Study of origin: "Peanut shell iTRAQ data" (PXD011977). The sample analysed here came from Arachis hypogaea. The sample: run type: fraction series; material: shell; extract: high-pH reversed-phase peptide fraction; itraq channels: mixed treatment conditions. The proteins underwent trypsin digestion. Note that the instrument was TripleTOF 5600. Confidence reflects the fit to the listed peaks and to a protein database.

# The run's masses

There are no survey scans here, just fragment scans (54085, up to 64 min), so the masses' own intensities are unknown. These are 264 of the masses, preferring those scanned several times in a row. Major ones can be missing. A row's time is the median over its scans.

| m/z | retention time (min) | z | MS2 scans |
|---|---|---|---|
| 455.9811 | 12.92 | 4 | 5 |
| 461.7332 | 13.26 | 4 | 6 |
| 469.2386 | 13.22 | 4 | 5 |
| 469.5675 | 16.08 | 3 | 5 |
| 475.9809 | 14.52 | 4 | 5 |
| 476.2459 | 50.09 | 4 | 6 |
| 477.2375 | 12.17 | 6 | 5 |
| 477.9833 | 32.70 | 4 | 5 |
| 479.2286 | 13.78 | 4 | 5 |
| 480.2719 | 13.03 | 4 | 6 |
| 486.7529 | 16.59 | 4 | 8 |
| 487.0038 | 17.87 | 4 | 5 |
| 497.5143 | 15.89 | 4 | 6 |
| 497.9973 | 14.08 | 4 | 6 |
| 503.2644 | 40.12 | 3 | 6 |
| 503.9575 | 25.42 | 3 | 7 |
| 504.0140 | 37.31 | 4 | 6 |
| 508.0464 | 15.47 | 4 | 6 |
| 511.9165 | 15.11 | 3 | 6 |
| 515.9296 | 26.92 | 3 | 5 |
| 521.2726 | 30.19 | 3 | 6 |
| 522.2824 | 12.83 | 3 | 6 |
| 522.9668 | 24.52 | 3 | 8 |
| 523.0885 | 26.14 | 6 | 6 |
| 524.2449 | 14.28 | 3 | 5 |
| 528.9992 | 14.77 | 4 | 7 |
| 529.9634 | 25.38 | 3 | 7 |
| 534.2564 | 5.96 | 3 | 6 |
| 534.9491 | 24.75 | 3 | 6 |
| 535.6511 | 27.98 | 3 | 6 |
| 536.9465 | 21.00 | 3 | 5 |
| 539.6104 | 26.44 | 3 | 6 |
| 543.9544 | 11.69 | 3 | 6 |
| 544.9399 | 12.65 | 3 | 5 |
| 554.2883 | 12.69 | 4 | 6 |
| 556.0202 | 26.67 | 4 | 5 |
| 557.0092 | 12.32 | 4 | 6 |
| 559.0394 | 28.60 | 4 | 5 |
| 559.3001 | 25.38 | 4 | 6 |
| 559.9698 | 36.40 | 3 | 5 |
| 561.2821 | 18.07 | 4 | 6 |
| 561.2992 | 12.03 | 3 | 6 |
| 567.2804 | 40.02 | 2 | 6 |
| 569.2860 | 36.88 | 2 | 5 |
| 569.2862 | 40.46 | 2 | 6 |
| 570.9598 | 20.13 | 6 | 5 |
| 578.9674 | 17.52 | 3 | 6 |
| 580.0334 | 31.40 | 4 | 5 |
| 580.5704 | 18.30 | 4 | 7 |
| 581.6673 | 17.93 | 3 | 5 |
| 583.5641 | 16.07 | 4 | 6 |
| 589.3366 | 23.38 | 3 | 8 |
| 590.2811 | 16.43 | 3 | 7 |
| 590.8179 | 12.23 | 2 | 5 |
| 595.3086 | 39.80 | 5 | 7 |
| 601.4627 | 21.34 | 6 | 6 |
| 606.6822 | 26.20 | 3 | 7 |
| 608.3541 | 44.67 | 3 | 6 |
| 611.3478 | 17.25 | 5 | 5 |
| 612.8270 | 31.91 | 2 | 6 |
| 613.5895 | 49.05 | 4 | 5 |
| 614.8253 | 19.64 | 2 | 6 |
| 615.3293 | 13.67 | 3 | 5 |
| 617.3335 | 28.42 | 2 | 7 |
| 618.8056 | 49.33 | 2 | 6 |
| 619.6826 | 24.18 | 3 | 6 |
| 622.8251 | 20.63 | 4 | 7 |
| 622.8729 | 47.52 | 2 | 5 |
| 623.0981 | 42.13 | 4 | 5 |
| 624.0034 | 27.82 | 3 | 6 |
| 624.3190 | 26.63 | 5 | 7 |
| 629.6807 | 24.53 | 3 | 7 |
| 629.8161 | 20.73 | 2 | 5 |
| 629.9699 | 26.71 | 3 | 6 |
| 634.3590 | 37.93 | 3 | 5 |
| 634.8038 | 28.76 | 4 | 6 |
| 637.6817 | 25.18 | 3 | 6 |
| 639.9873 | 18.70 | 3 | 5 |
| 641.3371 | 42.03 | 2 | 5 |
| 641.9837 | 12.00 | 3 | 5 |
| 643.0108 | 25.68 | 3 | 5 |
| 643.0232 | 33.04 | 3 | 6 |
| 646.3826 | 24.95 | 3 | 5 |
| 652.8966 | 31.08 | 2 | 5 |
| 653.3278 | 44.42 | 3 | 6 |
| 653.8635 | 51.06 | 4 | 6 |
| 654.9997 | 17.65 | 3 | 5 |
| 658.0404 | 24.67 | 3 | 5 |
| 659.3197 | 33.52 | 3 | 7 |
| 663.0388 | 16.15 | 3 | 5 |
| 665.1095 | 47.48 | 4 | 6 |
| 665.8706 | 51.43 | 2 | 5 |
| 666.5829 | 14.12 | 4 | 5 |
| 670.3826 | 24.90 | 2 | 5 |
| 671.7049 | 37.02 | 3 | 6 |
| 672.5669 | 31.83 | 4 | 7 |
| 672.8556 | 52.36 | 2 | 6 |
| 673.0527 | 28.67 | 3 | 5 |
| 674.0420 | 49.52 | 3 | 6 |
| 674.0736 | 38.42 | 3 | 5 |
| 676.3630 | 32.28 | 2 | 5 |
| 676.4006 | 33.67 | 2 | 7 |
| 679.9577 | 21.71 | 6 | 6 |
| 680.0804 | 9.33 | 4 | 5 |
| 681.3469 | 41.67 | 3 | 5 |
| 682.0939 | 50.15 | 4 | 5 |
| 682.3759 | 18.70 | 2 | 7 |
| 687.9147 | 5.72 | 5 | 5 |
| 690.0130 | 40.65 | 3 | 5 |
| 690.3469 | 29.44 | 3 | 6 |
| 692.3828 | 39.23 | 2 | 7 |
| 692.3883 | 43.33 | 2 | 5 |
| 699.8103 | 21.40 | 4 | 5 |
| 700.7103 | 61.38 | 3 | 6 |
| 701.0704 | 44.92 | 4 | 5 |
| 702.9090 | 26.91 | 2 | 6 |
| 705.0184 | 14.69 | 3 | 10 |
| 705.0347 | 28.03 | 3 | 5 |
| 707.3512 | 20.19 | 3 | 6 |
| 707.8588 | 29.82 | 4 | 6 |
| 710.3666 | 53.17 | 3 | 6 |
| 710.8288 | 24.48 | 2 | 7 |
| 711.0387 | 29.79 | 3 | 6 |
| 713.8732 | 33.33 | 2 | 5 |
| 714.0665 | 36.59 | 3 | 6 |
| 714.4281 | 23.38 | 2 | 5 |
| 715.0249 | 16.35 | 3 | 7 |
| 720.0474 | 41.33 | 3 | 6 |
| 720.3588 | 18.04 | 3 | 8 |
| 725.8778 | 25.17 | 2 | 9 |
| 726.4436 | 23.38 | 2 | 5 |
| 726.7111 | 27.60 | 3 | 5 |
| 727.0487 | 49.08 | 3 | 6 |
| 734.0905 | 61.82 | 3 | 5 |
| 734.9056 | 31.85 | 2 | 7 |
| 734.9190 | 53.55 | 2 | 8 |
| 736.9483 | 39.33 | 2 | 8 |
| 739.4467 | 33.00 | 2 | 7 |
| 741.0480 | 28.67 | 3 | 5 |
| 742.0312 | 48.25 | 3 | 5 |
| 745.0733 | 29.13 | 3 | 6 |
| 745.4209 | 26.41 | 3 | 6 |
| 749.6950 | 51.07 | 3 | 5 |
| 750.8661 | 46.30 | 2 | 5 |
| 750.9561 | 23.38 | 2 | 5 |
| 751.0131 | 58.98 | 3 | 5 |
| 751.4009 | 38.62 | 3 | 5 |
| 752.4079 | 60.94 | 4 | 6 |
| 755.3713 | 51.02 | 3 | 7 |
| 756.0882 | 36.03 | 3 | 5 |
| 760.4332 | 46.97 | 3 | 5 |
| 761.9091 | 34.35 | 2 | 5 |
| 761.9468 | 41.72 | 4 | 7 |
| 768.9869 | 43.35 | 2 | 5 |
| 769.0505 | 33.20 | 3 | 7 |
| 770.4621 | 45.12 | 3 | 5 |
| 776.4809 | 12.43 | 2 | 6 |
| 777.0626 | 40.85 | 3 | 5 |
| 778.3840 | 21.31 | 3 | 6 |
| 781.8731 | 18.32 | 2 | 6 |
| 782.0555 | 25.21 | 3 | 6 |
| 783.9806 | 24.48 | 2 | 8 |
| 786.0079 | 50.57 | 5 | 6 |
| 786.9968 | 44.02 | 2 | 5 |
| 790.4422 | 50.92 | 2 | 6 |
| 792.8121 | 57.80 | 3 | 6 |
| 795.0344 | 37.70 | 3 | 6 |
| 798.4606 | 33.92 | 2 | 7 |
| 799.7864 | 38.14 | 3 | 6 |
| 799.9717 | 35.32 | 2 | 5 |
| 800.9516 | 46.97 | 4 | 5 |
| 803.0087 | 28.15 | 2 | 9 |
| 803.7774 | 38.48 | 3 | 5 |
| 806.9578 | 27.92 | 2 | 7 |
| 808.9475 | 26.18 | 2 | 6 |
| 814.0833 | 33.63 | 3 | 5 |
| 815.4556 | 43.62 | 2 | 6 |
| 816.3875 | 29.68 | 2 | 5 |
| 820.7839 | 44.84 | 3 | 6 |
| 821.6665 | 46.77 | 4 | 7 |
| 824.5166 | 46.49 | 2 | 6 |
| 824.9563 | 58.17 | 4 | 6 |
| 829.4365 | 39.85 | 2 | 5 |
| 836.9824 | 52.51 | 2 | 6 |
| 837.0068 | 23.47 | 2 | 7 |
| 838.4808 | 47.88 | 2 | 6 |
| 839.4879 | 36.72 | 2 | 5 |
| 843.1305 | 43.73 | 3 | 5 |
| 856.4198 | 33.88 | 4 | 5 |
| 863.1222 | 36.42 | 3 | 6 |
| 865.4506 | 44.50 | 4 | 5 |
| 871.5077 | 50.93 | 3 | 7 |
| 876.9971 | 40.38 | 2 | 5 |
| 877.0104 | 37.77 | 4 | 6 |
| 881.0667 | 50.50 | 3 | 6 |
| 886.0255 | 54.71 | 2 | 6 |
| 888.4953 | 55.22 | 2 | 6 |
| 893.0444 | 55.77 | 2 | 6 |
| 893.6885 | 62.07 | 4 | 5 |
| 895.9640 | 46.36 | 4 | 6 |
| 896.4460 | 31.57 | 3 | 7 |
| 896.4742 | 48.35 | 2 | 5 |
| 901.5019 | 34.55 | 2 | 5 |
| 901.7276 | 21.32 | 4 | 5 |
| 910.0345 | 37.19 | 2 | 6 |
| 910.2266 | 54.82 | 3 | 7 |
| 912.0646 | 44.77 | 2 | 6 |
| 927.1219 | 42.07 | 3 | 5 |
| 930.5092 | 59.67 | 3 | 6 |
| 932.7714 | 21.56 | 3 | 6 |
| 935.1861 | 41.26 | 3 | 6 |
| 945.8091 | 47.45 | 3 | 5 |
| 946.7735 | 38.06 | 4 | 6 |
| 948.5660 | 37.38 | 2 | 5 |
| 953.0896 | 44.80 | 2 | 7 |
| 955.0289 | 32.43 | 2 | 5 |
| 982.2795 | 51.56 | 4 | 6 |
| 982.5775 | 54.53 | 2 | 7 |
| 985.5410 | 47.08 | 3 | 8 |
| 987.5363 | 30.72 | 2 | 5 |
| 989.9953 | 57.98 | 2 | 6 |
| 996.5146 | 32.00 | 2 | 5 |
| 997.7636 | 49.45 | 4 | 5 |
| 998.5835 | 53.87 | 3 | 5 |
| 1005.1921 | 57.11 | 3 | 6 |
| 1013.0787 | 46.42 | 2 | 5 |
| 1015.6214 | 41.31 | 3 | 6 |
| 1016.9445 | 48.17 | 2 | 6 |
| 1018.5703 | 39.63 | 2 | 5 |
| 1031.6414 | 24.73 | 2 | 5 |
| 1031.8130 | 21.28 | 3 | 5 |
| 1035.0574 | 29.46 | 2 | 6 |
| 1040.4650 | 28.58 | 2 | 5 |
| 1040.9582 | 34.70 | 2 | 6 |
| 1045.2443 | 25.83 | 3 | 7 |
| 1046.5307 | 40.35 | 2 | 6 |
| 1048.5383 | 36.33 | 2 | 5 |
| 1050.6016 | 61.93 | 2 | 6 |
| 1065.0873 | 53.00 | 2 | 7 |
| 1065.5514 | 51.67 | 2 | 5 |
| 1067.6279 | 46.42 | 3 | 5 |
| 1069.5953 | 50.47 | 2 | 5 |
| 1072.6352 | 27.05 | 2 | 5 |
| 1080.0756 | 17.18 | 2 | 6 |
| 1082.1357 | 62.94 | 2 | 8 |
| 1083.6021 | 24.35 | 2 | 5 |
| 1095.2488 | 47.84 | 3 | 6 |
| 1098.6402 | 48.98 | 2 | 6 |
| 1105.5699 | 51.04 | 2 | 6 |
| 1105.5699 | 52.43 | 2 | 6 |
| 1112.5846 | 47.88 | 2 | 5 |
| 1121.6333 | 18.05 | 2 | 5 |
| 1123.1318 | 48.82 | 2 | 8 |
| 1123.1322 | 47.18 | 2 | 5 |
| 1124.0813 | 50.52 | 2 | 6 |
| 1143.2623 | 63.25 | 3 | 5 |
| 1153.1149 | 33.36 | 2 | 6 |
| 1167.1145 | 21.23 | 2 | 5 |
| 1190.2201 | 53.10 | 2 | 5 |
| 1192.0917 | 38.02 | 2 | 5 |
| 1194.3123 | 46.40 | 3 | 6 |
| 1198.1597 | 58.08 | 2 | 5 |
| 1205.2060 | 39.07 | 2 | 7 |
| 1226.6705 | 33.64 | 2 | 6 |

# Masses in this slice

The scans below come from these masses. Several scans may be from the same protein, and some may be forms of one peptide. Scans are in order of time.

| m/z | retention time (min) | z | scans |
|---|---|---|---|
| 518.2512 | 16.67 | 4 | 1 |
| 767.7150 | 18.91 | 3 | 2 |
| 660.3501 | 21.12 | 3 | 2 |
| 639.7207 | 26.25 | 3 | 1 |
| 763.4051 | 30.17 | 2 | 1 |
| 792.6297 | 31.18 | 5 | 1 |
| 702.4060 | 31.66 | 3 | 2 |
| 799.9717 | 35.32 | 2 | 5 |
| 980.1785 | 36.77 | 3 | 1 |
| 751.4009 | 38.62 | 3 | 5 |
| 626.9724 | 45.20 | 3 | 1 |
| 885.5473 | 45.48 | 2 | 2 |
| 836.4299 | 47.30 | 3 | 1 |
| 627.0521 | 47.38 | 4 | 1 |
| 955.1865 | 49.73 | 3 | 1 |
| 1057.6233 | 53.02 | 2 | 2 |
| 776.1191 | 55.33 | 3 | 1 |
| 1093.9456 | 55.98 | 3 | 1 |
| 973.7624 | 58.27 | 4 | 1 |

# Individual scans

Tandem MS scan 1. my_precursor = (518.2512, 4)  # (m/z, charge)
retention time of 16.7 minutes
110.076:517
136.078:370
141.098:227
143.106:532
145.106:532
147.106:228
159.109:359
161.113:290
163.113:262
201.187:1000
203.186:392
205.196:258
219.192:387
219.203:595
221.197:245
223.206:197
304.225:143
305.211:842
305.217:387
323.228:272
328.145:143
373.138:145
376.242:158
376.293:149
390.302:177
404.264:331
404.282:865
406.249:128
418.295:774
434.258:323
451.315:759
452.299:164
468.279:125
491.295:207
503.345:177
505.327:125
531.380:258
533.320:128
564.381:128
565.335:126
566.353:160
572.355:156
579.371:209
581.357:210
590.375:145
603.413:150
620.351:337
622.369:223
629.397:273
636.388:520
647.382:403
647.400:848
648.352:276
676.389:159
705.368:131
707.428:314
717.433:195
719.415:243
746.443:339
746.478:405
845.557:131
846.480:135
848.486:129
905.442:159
Explained peaks: -
Best hit: not identified

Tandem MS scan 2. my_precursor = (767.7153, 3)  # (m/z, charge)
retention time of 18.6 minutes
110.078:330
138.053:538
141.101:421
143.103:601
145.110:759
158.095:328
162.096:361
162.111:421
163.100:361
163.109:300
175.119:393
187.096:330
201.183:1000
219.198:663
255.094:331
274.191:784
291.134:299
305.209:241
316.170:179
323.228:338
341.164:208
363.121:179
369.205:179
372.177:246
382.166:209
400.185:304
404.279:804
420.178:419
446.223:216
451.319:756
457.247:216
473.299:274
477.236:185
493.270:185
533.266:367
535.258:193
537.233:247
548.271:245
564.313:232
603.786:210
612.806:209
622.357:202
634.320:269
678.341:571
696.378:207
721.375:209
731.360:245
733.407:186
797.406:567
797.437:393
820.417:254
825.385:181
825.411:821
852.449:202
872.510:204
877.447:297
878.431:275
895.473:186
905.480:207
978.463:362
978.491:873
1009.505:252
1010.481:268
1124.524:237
Explained peaks: y1 +R (175.12); y2 +V (274.19); y5 +SGD (533.27); y6 +T (634.32); y8 +VS (820.42); y9 +G (877.45); y10 +T (978.49); b1 +(+304.21)-V (404.28); b2 +C(+57.02) (564.31); b5 +GGF (825.41); b7 +PS (1009.51); y1-NH3 (158.10); int. PSNT (400.19)
Best hit: (+304.21)-VC(+57.02)GGFPSNTVTGVSTSGDVR [0.99]
Source protein: Basic 7S globulin (Ahy_B09g097769, A0A444XQ96)

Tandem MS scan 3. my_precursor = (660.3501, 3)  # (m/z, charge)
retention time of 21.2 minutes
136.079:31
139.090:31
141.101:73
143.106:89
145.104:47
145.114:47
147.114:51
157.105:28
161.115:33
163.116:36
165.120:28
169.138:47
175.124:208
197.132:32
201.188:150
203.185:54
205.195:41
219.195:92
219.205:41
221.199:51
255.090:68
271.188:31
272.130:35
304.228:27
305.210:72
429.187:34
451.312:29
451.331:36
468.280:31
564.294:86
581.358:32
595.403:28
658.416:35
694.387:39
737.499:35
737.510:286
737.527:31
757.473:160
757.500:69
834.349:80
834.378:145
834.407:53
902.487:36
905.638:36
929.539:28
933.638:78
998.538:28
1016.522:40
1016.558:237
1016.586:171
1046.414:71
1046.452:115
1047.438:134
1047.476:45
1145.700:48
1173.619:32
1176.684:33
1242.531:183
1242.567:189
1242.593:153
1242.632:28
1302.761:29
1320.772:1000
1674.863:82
Explained peaks: y6 (834.38); y8 +PD (1046.45); y10 +PV (1242.57); b1 +(+304.21)-K(+304.21) (737.51); b3 +PV (933.64); b5 +PD (1145.70); y2-H2O (272.13); a3 (905.64); intact tag (305.21)
Best hit: (+304.21)-K(+304.21)PVPDFSFYDR [0.90]
Source protein: Glucose-1-phosphate adenylyltransferase (Ahy_B07g088868, A0A444YFQ5)

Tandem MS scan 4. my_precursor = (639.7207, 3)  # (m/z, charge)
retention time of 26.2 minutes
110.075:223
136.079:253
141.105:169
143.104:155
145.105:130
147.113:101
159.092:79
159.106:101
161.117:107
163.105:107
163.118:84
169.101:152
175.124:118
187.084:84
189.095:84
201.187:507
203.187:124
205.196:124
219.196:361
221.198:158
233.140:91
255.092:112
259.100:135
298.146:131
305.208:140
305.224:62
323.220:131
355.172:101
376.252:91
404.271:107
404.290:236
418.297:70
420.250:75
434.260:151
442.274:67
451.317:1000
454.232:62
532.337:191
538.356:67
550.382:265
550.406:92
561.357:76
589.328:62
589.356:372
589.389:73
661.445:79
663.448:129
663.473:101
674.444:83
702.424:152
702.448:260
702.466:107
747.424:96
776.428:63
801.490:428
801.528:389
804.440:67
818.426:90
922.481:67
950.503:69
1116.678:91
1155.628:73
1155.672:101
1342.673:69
Explained peaks: y1 +K(+304.21) (451.32); y2 +V (550.38); y3 +I (663.47); y8 (1116.68); b2 +(+304.21)-VQ (532.34); b3 +G (589.36); b4 +I (702.45); b5 +V (801.53); b9 (1155.67); a3 (561.36); a4 (674.44)
Best hit: (+304.21)-VQGIVPAEGVIVK(+304.21) [0.99]
Source protein: DUF6817 domain-containing protein (Ahy_A02g005025, A0A445E5H2)

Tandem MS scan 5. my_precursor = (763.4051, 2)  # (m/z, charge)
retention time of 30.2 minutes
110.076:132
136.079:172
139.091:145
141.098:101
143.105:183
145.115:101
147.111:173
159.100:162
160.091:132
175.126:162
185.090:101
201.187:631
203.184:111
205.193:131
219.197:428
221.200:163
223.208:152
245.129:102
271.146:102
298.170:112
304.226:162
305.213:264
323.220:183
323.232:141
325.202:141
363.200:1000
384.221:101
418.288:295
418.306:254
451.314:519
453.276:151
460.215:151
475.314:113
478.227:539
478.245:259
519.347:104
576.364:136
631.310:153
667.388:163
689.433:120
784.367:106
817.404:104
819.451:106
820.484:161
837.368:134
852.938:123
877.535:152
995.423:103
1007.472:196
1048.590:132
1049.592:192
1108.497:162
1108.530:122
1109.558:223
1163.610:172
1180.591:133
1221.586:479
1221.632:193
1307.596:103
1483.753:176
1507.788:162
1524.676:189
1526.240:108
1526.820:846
Explained peaks: y3 +TSR (363.20); y4 +N(+0.98) (478.23); y7 +MLD (837.37); y9 +GL (1007.47); y10 +T (1108.53); b1 +(+304.21)-L (418.29); b2 +T (519.35); b3 +G (576.36); b4 +L (689.43); b5 +M (820.48); b7 +LD (1048.59); b8 +N(+0.98) (1163.61); y2-NH3 (245.13); y4-H2O (460.22); intact tag (305.21)
Best hit: (+304.21)-LTGLMLDN(+0.98)TSR [0.99]
Source protein: Enoyl reductase (ER) domain-containing protein (Ahy_B03g067565, A0A445A786)

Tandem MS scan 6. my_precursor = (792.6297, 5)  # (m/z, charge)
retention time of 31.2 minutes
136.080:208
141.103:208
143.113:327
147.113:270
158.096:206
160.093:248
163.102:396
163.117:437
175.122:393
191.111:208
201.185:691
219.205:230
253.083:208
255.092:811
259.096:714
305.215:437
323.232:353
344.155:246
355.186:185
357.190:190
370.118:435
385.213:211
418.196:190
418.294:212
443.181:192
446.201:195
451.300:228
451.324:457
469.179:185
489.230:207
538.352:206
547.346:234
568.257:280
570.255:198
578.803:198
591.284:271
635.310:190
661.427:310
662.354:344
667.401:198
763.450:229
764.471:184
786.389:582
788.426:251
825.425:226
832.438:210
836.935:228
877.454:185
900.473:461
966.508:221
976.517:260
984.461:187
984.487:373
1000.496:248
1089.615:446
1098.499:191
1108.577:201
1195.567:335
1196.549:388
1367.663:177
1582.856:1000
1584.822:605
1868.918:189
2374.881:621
Explained peaks: y1 +R (175.12); y5 (591.28); y8 +GAI (832.44); y11 2+ +RPA (578.80); y15 (1584.82); y17 2+ +QS (900.47); b1 +(+304.21)-L (418.29); b2 +E (547.35); b3 +D (662.35); intact tag (305.22)
Best hit: (+304.21)-LEDEK(+304.21)PDRIENVLQSSLIDRPAGAISSQNR [0.90]
Source protein: GB1/RHD3-type G domain-containing protein (Ahy_A04g020901, A0A445DIT1)

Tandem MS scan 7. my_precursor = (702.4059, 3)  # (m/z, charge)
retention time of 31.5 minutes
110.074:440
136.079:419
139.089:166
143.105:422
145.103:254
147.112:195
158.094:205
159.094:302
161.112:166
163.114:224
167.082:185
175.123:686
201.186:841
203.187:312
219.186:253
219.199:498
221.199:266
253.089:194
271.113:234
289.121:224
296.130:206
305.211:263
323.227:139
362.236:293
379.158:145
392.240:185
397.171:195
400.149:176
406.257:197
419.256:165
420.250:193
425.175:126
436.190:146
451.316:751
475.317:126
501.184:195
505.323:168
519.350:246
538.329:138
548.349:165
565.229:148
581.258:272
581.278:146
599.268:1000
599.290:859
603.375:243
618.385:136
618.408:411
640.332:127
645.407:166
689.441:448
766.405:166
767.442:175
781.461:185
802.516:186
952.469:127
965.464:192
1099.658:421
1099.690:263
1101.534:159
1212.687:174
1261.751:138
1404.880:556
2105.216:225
Explained peaks: y1 +K(+304.21) (451.32); b1 +(+304.21)-T (406.26); b2 +L (519.35); b3 +V (618.41); b4 +A (689.44); b5 +I (802.52); b9 (1212.69); parent (2105.22); intact tag (305.21)
Best hit: (+304.21)-TLVAIGTHDLDTLK(+304.21) [0.90]
Source protein: phenylalanine--tRNA ligase (Ahy_A01g000278, A0A445EJS6)

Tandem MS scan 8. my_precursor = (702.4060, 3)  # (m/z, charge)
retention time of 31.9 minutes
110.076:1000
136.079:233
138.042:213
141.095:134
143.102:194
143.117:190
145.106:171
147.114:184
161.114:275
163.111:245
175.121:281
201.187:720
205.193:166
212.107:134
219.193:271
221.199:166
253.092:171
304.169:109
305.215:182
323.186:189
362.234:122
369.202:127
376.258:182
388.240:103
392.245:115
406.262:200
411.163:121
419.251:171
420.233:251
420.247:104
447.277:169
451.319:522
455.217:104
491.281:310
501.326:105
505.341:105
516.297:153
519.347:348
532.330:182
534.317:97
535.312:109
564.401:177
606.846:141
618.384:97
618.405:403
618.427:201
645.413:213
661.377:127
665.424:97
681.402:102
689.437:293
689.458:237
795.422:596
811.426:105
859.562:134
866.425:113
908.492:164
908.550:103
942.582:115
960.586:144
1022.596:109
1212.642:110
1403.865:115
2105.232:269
The same precursor as scan 7 and at about the same time. The peaks in common include that scan's b1, b2, b3 and y1.
Explained peaks: y1 +K(+304.21) (451.32); y2 +L (564.40); y5 2+ +LDT (447.28); b1 +(+304.21)-T (406.26); b2 +L (519.35); b3 +V (618.41); b4 +A (689.46); b6 +IG (859.56); b7 +T (960.59); b9 2+ +HD (606.85); b2-H2O (501.33); b7-H2O (942.58); parent (2105.23); int. GTHD (411.16); intact tag (305.22)
Best hit: (+304.21)-TLVAIGTHDLDTLK(+304.21) [0.99]
Source protein: phenylalanine--tRNA ligase (Ahy_A01g000278, A0A445EJS6)

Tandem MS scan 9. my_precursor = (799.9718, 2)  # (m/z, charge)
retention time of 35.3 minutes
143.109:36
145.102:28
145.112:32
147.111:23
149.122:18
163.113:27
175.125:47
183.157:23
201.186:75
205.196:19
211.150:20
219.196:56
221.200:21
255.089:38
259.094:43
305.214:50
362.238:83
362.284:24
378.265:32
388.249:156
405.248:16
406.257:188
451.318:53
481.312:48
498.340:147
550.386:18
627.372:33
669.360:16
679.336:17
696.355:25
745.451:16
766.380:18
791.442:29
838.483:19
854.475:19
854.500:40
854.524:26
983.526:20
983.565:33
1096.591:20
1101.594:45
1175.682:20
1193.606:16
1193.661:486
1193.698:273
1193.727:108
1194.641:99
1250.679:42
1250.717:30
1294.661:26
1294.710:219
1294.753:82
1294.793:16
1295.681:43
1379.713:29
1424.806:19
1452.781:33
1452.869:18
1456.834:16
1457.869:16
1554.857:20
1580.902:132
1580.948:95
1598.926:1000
Explained peaks: y4 (498.34); y5 +E (627.37); y7 +NL (854.50); y8 +E (983.57); y10 +PL (1193.70); b1 +(+304.21)-T (406.26); b4 +PLE (745.45); b7 +NLE (1101.59); b10 +PIL (1424.81); y4-NH3 (481.31); y10-H2O (1175.68); b9-NH3 (1294.71); a1 (378.27); parent-NH3 2+ (791.44); parent (1598.93); int. PLENLE (696.36)
Best hit: (+304.21)-TPLENLEPILR [0.99]
Source protein: GB1/RHD3-type G domain-containing protein (Ahy_A04g020901, A0A445DIT1)

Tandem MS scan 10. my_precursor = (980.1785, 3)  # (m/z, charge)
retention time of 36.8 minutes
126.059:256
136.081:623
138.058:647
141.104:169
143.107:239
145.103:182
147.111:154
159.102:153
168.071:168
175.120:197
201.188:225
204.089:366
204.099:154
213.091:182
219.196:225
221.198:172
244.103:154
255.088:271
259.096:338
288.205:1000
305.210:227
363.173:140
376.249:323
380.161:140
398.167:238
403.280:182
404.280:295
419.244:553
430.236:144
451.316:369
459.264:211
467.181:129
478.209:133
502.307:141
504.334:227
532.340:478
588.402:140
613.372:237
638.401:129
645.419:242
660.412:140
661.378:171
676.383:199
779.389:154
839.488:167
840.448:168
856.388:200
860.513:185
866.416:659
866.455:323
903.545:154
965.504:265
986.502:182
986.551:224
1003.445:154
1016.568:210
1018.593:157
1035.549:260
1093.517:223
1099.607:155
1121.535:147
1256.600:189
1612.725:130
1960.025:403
Explained peaks: -
Best hit: no peptide assigned

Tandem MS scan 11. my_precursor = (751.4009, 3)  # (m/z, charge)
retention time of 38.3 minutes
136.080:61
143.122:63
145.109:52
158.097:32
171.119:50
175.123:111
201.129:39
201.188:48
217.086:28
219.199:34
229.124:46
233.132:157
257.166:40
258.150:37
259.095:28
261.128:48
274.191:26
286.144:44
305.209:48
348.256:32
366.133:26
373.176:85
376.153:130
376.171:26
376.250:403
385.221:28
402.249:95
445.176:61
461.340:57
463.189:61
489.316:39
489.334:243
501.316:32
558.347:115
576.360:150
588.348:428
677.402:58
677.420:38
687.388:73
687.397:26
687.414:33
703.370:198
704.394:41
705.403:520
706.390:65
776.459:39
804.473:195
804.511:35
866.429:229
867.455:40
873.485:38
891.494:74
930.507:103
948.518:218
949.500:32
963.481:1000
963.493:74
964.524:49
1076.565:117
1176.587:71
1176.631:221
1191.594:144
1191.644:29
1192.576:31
Explained peaks: y2 +VR (274.19); y4 +GA (402.25); y5 +V (501.32); y6 +S (588.35); y7 +D (703.37); y8 +Y (866.43); y9 +P (963.49); y10 +L (1076.57); y11 +D (1191.59); b1 +(+304.21)-A (376.25); b2 +L (489.33); b3 +S (576.36); b4 +E (705.40); b5 +V (804.47); b6 +S (891.49); b7 +G (948.52); b9 +ID (1176.63); y2-NH3 (257.17); y4-NH3 (385.22); b3-H2O (558.35); b4-H2O (687.40); b6-H2O (873.49); b7-H2O (930.51); a1 (348.26); a2 (461.34); intact tag (305.21)
Best hit: (+304.21)-ALSEVSGIDLPYDSVGAVR [0.99]
Source protein: NADH dehydrogenase [ubiquinone] iron-sulfur protein 1, mitochondrial (Ahy_B03g062966, A0A444ZVU5)

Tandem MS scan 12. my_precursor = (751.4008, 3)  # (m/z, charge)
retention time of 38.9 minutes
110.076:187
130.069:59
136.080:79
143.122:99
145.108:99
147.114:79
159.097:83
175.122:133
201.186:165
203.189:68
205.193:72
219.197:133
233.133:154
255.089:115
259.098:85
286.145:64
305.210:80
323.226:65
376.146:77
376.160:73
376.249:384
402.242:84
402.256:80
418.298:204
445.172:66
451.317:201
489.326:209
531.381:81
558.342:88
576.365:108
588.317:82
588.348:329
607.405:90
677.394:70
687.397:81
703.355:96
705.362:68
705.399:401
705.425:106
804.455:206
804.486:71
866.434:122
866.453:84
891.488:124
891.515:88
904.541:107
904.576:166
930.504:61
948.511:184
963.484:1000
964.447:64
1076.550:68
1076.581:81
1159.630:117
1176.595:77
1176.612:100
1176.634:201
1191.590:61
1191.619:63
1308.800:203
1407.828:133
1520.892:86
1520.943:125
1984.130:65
The same precursor as scan 11. The peaks in common include scan 11's b6, b9, y4, y6, y8, y9, y10 and y11.
Explained peaks: y1 +R (175.12); y4 +GAV (402.24); y6 +SV (588.35); y8 +YD (866.43); y9 +P (963.48); y10 +L (1076.58); y11 +D (1191.59); b1 +(+304.21)-A (376.25); b2 +L (489.33); b3 +S (576.37); b4 +E (705.40); b5 +V (804.49); b6 +S (891.52); b9 +GID (1176.63); b4-H2O (687.40); b7-H2O (930.50); int. PYD (376.15); intact tag (305.21)
Best hit: (+304.21)-ALSEVSGIDLPYDSVGAVR [0.99]
Source protein: NADH dehydrogenase [ubiquinone] iron-sulfur protein 1, mitochondrial (Ahy_B03g062966, A0A444ZVU5)

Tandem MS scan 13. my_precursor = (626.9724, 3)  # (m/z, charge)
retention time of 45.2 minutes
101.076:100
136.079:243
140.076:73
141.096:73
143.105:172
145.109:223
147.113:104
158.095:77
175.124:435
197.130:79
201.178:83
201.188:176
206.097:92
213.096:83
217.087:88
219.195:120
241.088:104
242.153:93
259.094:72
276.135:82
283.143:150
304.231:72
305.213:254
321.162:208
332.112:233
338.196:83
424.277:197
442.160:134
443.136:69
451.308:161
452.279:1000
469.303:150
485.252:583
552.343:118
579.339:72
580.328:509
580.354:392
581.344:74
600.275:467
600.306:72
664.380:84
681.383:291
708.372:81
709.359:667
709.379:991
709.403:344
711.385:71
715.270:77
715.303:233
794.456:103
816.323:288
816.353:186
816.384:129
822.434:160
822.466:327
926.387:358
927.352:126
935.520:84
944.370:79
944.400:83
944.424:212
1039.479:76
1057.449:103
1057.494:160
Explained peaks: y3 +FYR (485.25); y4 +D (600.28); y5 +D (715.30); y6 +T (816.35); y7 +Q (944.40); y8 +L (1057.49); b1 +(+304.21)-F (452.28); b3 +QE (709.38); b4 +L (822.47); y1-NH3 (158.10); y7-H2O (926.39); y8-H2O (1039.48); a2 (552.34); a3 (681.38); intact tag (305.21)
Best hit: (+304.21)-FQELLQTDDFYR [0.99]
Source protein: ER membrane protein complex subunit 10 (Ahy_B04g073637, A0A444ZQW5)

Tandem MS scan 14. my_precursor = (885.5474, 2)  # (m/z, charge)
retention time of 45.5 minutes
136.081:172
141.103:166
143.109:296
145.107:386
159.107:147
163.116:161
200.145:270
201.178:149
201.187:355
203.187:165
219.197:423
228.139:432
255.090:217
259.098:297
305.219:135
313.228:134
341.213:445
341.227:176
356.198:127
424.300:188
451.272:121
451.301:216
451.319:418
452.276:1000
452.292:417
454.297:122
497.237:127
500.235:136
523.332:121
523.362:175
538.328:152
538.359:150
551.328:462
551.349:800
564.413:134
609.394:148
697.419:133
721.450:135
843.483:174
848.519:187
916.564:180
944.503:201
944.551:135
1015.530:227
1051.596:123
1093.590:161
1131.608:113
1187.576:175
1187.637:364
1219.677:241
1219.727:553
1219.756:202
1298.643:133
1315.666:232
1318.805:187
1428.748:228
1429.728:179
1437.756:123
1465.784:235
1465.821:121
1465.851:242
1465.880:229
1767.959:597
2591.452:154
Explained peaks: y1 +K(+304.21) (451.32); y2 +L (564.41); y8 (1219.73); y9 +V (1318.81); b1 +(+304.21)-F (452.28); b2 +V (551.35); b5 +PTV (848.52); b7 +MN (1093.59); a2 (523.36)
Best hit: (+304.21)-FVPTVMNILK(+304.21) [0.99]
Source protein: GB1/RHD3-type G domain-containing protein (Ahy_A04g020901, A0A445DIT1)

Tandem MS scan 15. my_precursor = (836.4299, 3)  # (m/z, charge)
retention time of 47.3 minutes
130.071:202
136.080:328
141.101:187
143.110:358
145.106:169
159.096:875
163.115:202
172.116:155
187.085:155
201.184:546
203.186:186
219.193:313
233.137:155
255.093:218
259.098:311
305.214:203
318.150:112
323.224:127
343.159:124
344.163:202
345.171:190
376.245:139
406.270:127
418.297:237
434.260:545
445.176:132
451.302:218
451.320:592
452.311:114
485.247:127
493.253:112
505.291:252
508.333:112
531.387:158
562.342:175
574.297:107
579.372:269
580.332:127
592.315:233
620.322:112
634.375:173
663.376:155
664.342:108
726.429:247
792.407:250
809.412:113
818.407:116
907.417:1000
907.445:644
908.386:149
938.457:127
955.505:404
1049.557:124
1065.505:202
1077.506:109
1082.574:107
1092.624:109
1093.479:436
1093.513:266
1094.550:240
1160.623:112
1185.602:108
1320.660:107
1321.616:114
Explained peaks: y1 +K(+304.21) (451.32); y2 +Q (579.37); y5 +NDF (955.51); y7 +MV (1185.60); b1 +(+304.21)-E (434.26); b2 +A (505.29); b3 +S (592.32); b5 +AE (792.41); b6 +D (907.45); b7 +W (1093.51); b9 +IN (1320.66); y2-NH3 (562.34); intact tag (305.21)
Best hit: (+304.21)-EASAEDWINMVNDFQK(+304.21) via the M+2 peak [0.60]; alternatively (+304.21)-EASAEDWIN(+0.98)MVNDFQK(+304.21) via the M+1 peak [0.35]
Source protein: Beta-glucosidase (Ahy_A10g047128, A0A445B1N9)

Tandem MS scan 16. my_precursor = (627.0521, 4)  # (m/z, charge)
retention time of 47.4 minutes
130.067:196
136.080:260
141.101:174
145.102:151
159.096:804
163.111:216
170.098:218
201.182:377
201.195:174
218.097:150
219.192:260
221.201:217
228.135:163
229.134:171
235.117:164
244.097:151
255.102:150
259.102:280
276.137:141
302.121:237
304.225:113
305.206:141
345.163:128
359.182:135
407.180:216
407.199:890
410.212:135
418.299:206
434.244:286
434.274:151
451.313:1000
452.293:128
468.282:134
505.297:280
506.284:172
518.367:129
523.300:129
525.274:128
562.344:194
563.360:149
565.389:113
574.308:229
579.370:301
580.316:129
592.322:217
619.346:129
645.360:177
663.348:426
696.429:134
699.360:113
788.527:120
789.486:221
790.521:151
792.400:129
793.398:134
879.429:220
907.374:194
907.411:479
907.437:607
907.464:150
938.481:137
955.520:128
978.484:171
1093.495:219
Explained peaks: y1 +K(+304.21) (451.31); y2 +Q (579.37); y5 +NDF (955.52); b2 +(+304.21)-EA (505.30); b3 +S (592.32); b4 +A (663.35); b5 +E (792.40); b6 +D (907.44); b7 +W (1093.50); y2-NH3 (562.34); y5-NH3 (938.48); b3-H2O (574.31); b4-H2O (645.36); a6 (879.43)
Best hit: (+304.21)-EASAEDWINMVNDFQK(+304.21) [0.99]
Source protein: Beta-glucosidase (Ahy_A10g047128, A0A445B1N9)

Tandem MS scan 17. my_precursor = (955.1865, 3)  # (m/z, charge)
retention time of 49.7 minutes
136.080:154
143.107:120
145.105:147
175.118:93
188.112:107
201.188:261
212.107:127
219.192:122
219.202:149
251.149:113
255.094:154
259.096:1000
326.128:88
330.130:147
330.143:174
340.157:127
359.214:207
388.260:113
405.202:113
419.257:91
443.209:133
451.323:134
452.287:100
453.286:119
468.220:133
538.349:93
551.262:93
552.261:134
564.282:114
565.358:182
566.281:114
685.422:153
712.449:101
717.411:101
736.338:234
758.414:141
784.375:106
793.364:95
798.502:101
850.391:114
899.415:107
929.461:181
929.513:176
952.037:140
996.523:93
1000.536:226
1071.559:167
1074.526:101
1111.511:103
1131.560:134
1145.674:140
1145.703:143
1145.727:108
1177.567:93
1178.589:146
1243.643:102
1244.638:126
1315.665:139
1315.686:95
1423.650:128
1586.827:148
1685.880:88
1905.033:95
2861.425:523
Explained peaks: -
Best hit: unidentified

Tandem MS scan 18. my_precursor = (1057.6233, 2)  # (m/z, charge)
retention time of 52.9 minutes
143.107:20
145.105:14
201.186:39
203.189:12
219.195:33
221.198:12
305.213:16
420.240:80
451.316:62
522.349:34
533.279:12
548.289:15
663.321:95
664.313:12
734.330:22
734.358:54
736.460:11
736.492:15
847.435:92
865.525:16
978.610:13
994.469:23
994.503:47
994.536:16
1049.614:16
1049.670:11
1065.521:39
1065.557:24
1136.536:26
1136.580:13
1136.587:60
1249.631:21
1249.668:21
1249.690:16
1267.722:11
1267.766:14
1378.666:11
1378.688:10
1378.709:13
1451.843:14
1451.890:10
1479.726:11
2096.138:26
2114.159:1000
Explained peaks: y1 +K(+304.21) (451.32); y2 +A (522.35); y4 +TI (736.49); y5 +E (865.53); y6 +I (978.61); y7 +A (1049.67); y9 +FA (1267.77); y11 +AI (1451.89); b1 +(+304.21)-D (420.24); b2 +Q (548.29); b3 +D (663.32); b4 +A (734.36); b5 +I (847.44); b6 +F (994.50); b7 +A (1065.56); b8 +A (1136.59); b9 +I (1249.67); b10 +E (1378.71); intact tag (305.21)
Best hit: (+304.21)-DQDAIFAAIETIAK(+304.21) [0.99]
Source protein: NADH dehydrogenase [ubiquinone] iron-sulfur protein 1, mitochondrial (Ahy_B03g062966, A0A444ZVU5)

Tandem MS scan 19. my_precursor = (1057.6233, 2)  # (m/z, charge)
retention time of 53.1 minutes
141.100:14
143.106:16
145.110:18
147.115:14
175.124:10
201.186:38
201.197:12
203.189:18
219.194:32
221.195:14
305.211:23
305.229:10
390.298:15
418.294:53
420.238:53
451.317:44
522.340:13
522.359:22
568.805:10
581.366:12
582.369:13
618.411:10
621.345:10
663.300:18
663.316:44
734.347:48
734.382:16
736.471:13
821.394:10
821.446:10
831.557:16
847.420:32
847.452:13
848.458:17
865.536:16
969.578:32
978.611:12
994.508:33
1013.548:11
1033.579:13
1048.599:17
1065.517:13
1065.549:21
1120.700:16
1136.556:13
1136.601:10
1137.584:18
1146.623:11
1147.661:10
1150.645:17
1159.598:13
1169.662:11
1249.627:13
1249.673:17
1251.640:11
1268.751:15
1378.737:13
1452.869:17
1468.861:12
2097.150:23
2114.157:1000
The same precursor as scan 18 and at about the same time. The peaks in common include that scan's b7, b8, b9, b10, y1, y2, y5 and y6.
Explained peaks: y1 +K(+304.21) (451.32); y2 +A (522.36); y5 +ETI (865.54); y6 +I (978.61); y8 +AA (1120.70); b1 +(+304.21)-D (420.24); b3 +QD (663.32); b5 +AI (847.45); b6 +F (994.51); b7 +A (1065.55); b8 +A (1136.60); b9 +I (1249.67); b10 +E (1378.74); y3-NH3 (618.41); parent-H2O 2+ (1048.60); intact tag (305.21)
Best hit: (+304.21)-DQDAIFAAIETIAK(+304.21) [0.99]
Source protein: NADH dehydrogenase [ubiquinone] iron-sulfur protein 1, mitochondrial (Ahy_B03g062966, A0A444ZVU5)

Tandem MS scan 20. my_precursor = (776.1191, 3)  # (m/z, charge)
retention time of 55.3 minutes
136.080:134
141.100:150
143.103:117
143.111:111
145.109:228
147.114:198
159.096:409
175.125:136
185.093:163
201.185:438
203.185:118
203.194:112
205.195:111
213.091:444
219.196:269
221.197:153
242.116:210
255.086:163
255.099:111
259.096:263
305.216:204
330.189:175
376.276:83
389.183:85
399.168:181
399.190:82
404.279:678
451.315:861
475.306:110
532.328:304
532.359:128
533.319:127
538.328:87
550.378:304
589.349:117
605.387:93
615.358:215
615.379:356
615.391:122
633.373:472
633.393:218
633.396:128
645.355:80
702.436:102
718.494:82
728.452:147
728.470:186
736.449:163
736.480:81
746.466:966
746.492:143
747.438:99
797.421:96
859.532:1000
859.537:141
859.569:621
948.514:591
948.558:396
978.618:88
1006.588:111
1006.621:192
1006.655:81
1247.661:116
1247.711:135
Explained peaks: y1 +K(+304.21) (451.32); y2 +V (550.38); y3 +W (736.48); y5 +PD (948.56); b1 +(+304.21)-V (404.28); b3 +QT (633.39); b4 +L (746.47); b5 +L (859.57); b6 +F (1006.62); b3-H2O (615.38); b4-H2O (728.47); b9-H2O (1247.71); a3 (605.39); int. PDW (399.17)
Best hit: (+304.21)-VQTLLFSATLPDWVK(+304.21) [0.99]
Source protein: DEAD-box ATP-dependent RNA helicase 7 (Ahy_A05g023890, A0A445D5G6)

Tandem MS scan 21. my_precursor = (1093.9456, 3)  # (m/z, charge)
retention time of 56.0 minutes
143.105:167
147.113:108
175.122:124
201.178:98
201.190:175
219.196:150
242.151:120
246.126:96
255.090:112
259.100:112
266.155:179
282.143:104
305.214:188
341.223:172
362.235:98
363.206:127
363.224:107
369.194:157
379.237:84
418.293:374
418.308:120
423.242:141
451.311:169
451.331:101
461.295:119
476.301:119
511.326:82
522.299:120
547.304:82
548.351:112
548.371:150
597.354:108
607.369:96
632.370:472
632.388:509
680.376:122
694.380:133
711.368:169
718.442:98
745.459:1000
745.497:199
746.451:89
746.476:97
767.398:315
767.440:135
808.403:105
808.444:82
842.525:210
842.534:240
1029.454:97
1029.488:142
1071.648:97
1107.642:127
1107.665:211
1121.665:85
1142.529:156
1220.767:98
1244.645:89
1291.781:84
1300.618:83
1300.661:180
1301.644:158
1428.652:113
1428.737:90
Explained peaks: y1 +R (175.12); y3 +FT (423.24); y4 +V (522.30); y6 +GT (680.38); y7 +S (767.40); y9 +FD (1029.49); y12 +GTI (1300.66); y14 +GA (1428.74); b1 +(+304.21)-I (418.29); b3 +VD (632.39); b4 +I (745.46); b5 +P (842.53); b8 +PPA (1107.67); b9 +L (1220.77); b10 +A (1291.78); intact tag (305.21)
Best hit: (+304.21)-IVDIPPPALAFNPTTGAGTIFDSGTVFTR [0.99]
Source protein: Peptidase A1 domain-containing protein (Ahy_B08g090003, A0A444XZC8)

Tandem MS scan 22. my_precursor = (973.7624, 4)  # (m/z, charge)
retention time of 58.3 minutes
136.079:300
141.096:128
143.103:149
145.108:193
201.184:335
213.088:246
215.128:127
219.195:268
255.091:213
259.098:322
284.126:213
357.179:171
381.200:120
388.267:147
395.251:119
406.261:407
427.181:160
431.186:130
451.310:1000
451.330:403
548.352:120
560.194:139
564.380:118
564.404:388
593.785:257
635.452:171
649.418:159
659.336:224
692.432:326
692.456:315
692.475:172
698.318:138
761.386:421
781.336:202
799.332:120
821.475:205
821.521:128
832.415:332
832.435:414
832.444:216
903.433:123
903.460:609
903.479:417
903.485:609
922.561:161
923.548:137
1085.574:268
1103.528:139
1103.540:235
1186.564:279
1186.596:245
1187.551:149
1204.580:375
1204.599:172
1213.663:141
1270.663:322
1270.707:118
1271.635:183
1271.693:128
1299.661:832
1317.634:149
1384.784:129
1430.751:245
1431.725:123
Explained peaks: y1 +K(+304.21) (451.31); y2 +I (564.40); y4 +GA (692.46); y6 +TE (922.56); y8 +QY (1213.66); y9 +G (1270.71); b1 +(+304.21)-T (406.26); b4 +PEE (761.39); b5 +A (832.44); b6 +A (903.48); b8 +AE (1103.54); b9 +T (1204.60); b11 +IL (1430.75); b9-H2O (1186.60); b10-H2O (1299.66); int. AGLD (357.18); int. PEEA (427.18); immonium Y (136.08)
Best hit: (+304.21)-TPEEAAAETILAGLDLDC(+57.02)GNYLGQYTEGAIK(+304.21) [0.90]
Source protein: a variant or close relative of Fibronectin type III-like domain-containing protein (Ahy_B03g062198, A0A444ZTH0)

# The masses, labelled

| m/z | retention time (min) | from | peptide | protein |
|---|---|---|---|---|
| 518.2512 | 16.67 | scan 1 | unknown | - |
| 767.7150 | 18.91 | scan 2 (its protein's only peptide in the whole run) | (+304.21)-VC(+57.02)GGFPSNTVTGVSTSGDVR | Basic 7S globulin (A0A444XQ96) (rests on one peptide) |
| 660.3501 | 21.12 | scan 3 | (+304.21)-K(+304.21)PVPDFSFYDR | Glucose-1-phosphate adenylyltransferase (A0A444YFQ5) |
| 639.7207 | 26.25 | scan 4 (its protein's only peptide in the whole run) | (+304.21)-VQGIVPAEGVIVK(+304.21) | DUF6817 domain-containing protein (A0A445E5H2) (rests on one peptide) |
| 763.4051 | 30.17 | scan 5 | (+304.21)-LTGLMLDN(+0.98)TSR | Enoyl reductase (ER) domain-containing protein (A0A445A786) |
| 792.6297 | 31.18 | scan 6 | (+304.21)-LEDEK(+304.21)PDRIENVLQSSLIDRPAGAISSQNR | GB1/RHD3-type G domain-containing protein (A0A445DIT1) |
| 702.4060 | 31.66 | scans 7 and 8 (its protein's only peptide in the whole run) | (+304.21)-TLVAIGTHDLDTLK(+304.21) | phenylalanine--tRNA ligase (A0A445EJS6) (rests on one peptide) |
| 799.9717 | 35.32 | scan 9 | (+304.21)-TPLENLEPILR | GB1/RHD3-type G domain-containing protein (A0A445DIT1) |
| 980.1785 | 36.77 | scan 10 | unknown | - |
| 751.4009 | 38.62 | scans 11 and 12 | (+304.21)-ALSEVSGIDLPYDSVGAVR | NADH dehydrogenase [ubiquinone] iron-sulfur protein 1, mitochondrial (A0A444ZVU5) |
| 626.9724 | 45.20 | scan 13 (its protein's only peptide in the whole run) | (+304.21)-FQELLQTDDFYR | ER membrane protein complex subunit 10 (A0A444ZQW5) (rests on one peptide) |
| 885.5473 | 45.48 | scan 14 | (+304.21)-FVPTVMNILK(+304.21) | GB1/RHD3-type G domain-containing protein (A0A445DIT1) |
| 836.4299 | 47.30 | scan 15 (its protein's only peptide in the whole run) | (+304.21)-EASAEDWINMVNDFQK(+304.21) via the M+2 peak (uncertain) | Beta-glucosidase (A0A445B1N9) (rests on one peptide) |
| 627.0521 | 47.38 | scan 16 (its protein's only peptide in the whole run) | (+304.21)-EASAEDWINMVNDFQK(+304.21) | Beta-glucosidase (A0A445B1N9) (rests on one peptide) |
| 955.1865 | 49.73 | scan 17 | unknown | - |
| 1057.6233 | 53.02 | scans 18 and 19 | (+304.21)-DQDAIFAAIETIAK(+304.21) | NADH dehydrogenase [ubiquinone] iron-sulfur protein 1, mitochondrial (A0A444ZVU5) |
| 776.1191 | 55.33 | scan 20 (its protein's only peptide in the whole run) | (+304.21)-VQTLLFSATLPDWVK(+304.21) | DEAD-box ATP-dependent RNA helicase 7 (A0A445D5G6) (rests on one peptide) |
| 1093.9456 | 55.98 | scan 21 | (+304.21)-IVDIPPPALAFNPTTGAGTIFDSGTVFTR | Peptidase A1 domain-containing protein (A0A444XZC8) |
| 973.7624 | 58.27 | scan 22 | (+304.21)-TPEEAAAETILAGLDLDC(+57.02)GNYLGQYTEGAIK(+304.21) | a variant or close relative of Fibronectin type III-like domain-containing protein (A0A444ZTH0) |

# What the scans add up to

- Scans 6, 9 and 14: 3 peptides of GB1/RHD3-type G domain-containing protein (Ahy_A04g020901, A0A445DIT1). These scans cover residues 210-220, 655-684 and 809-818 of its 893 residues.
- Scans 11, 12, 18 and 19: 2 peptides of NADH dehydrogenase [ubiquinone] iron-sulfur protein 1, mitochondrial (Ahy_B03g062966, A0A444ZVU5). These scans cover residues 437-450 and 571-589 of its 656 residues.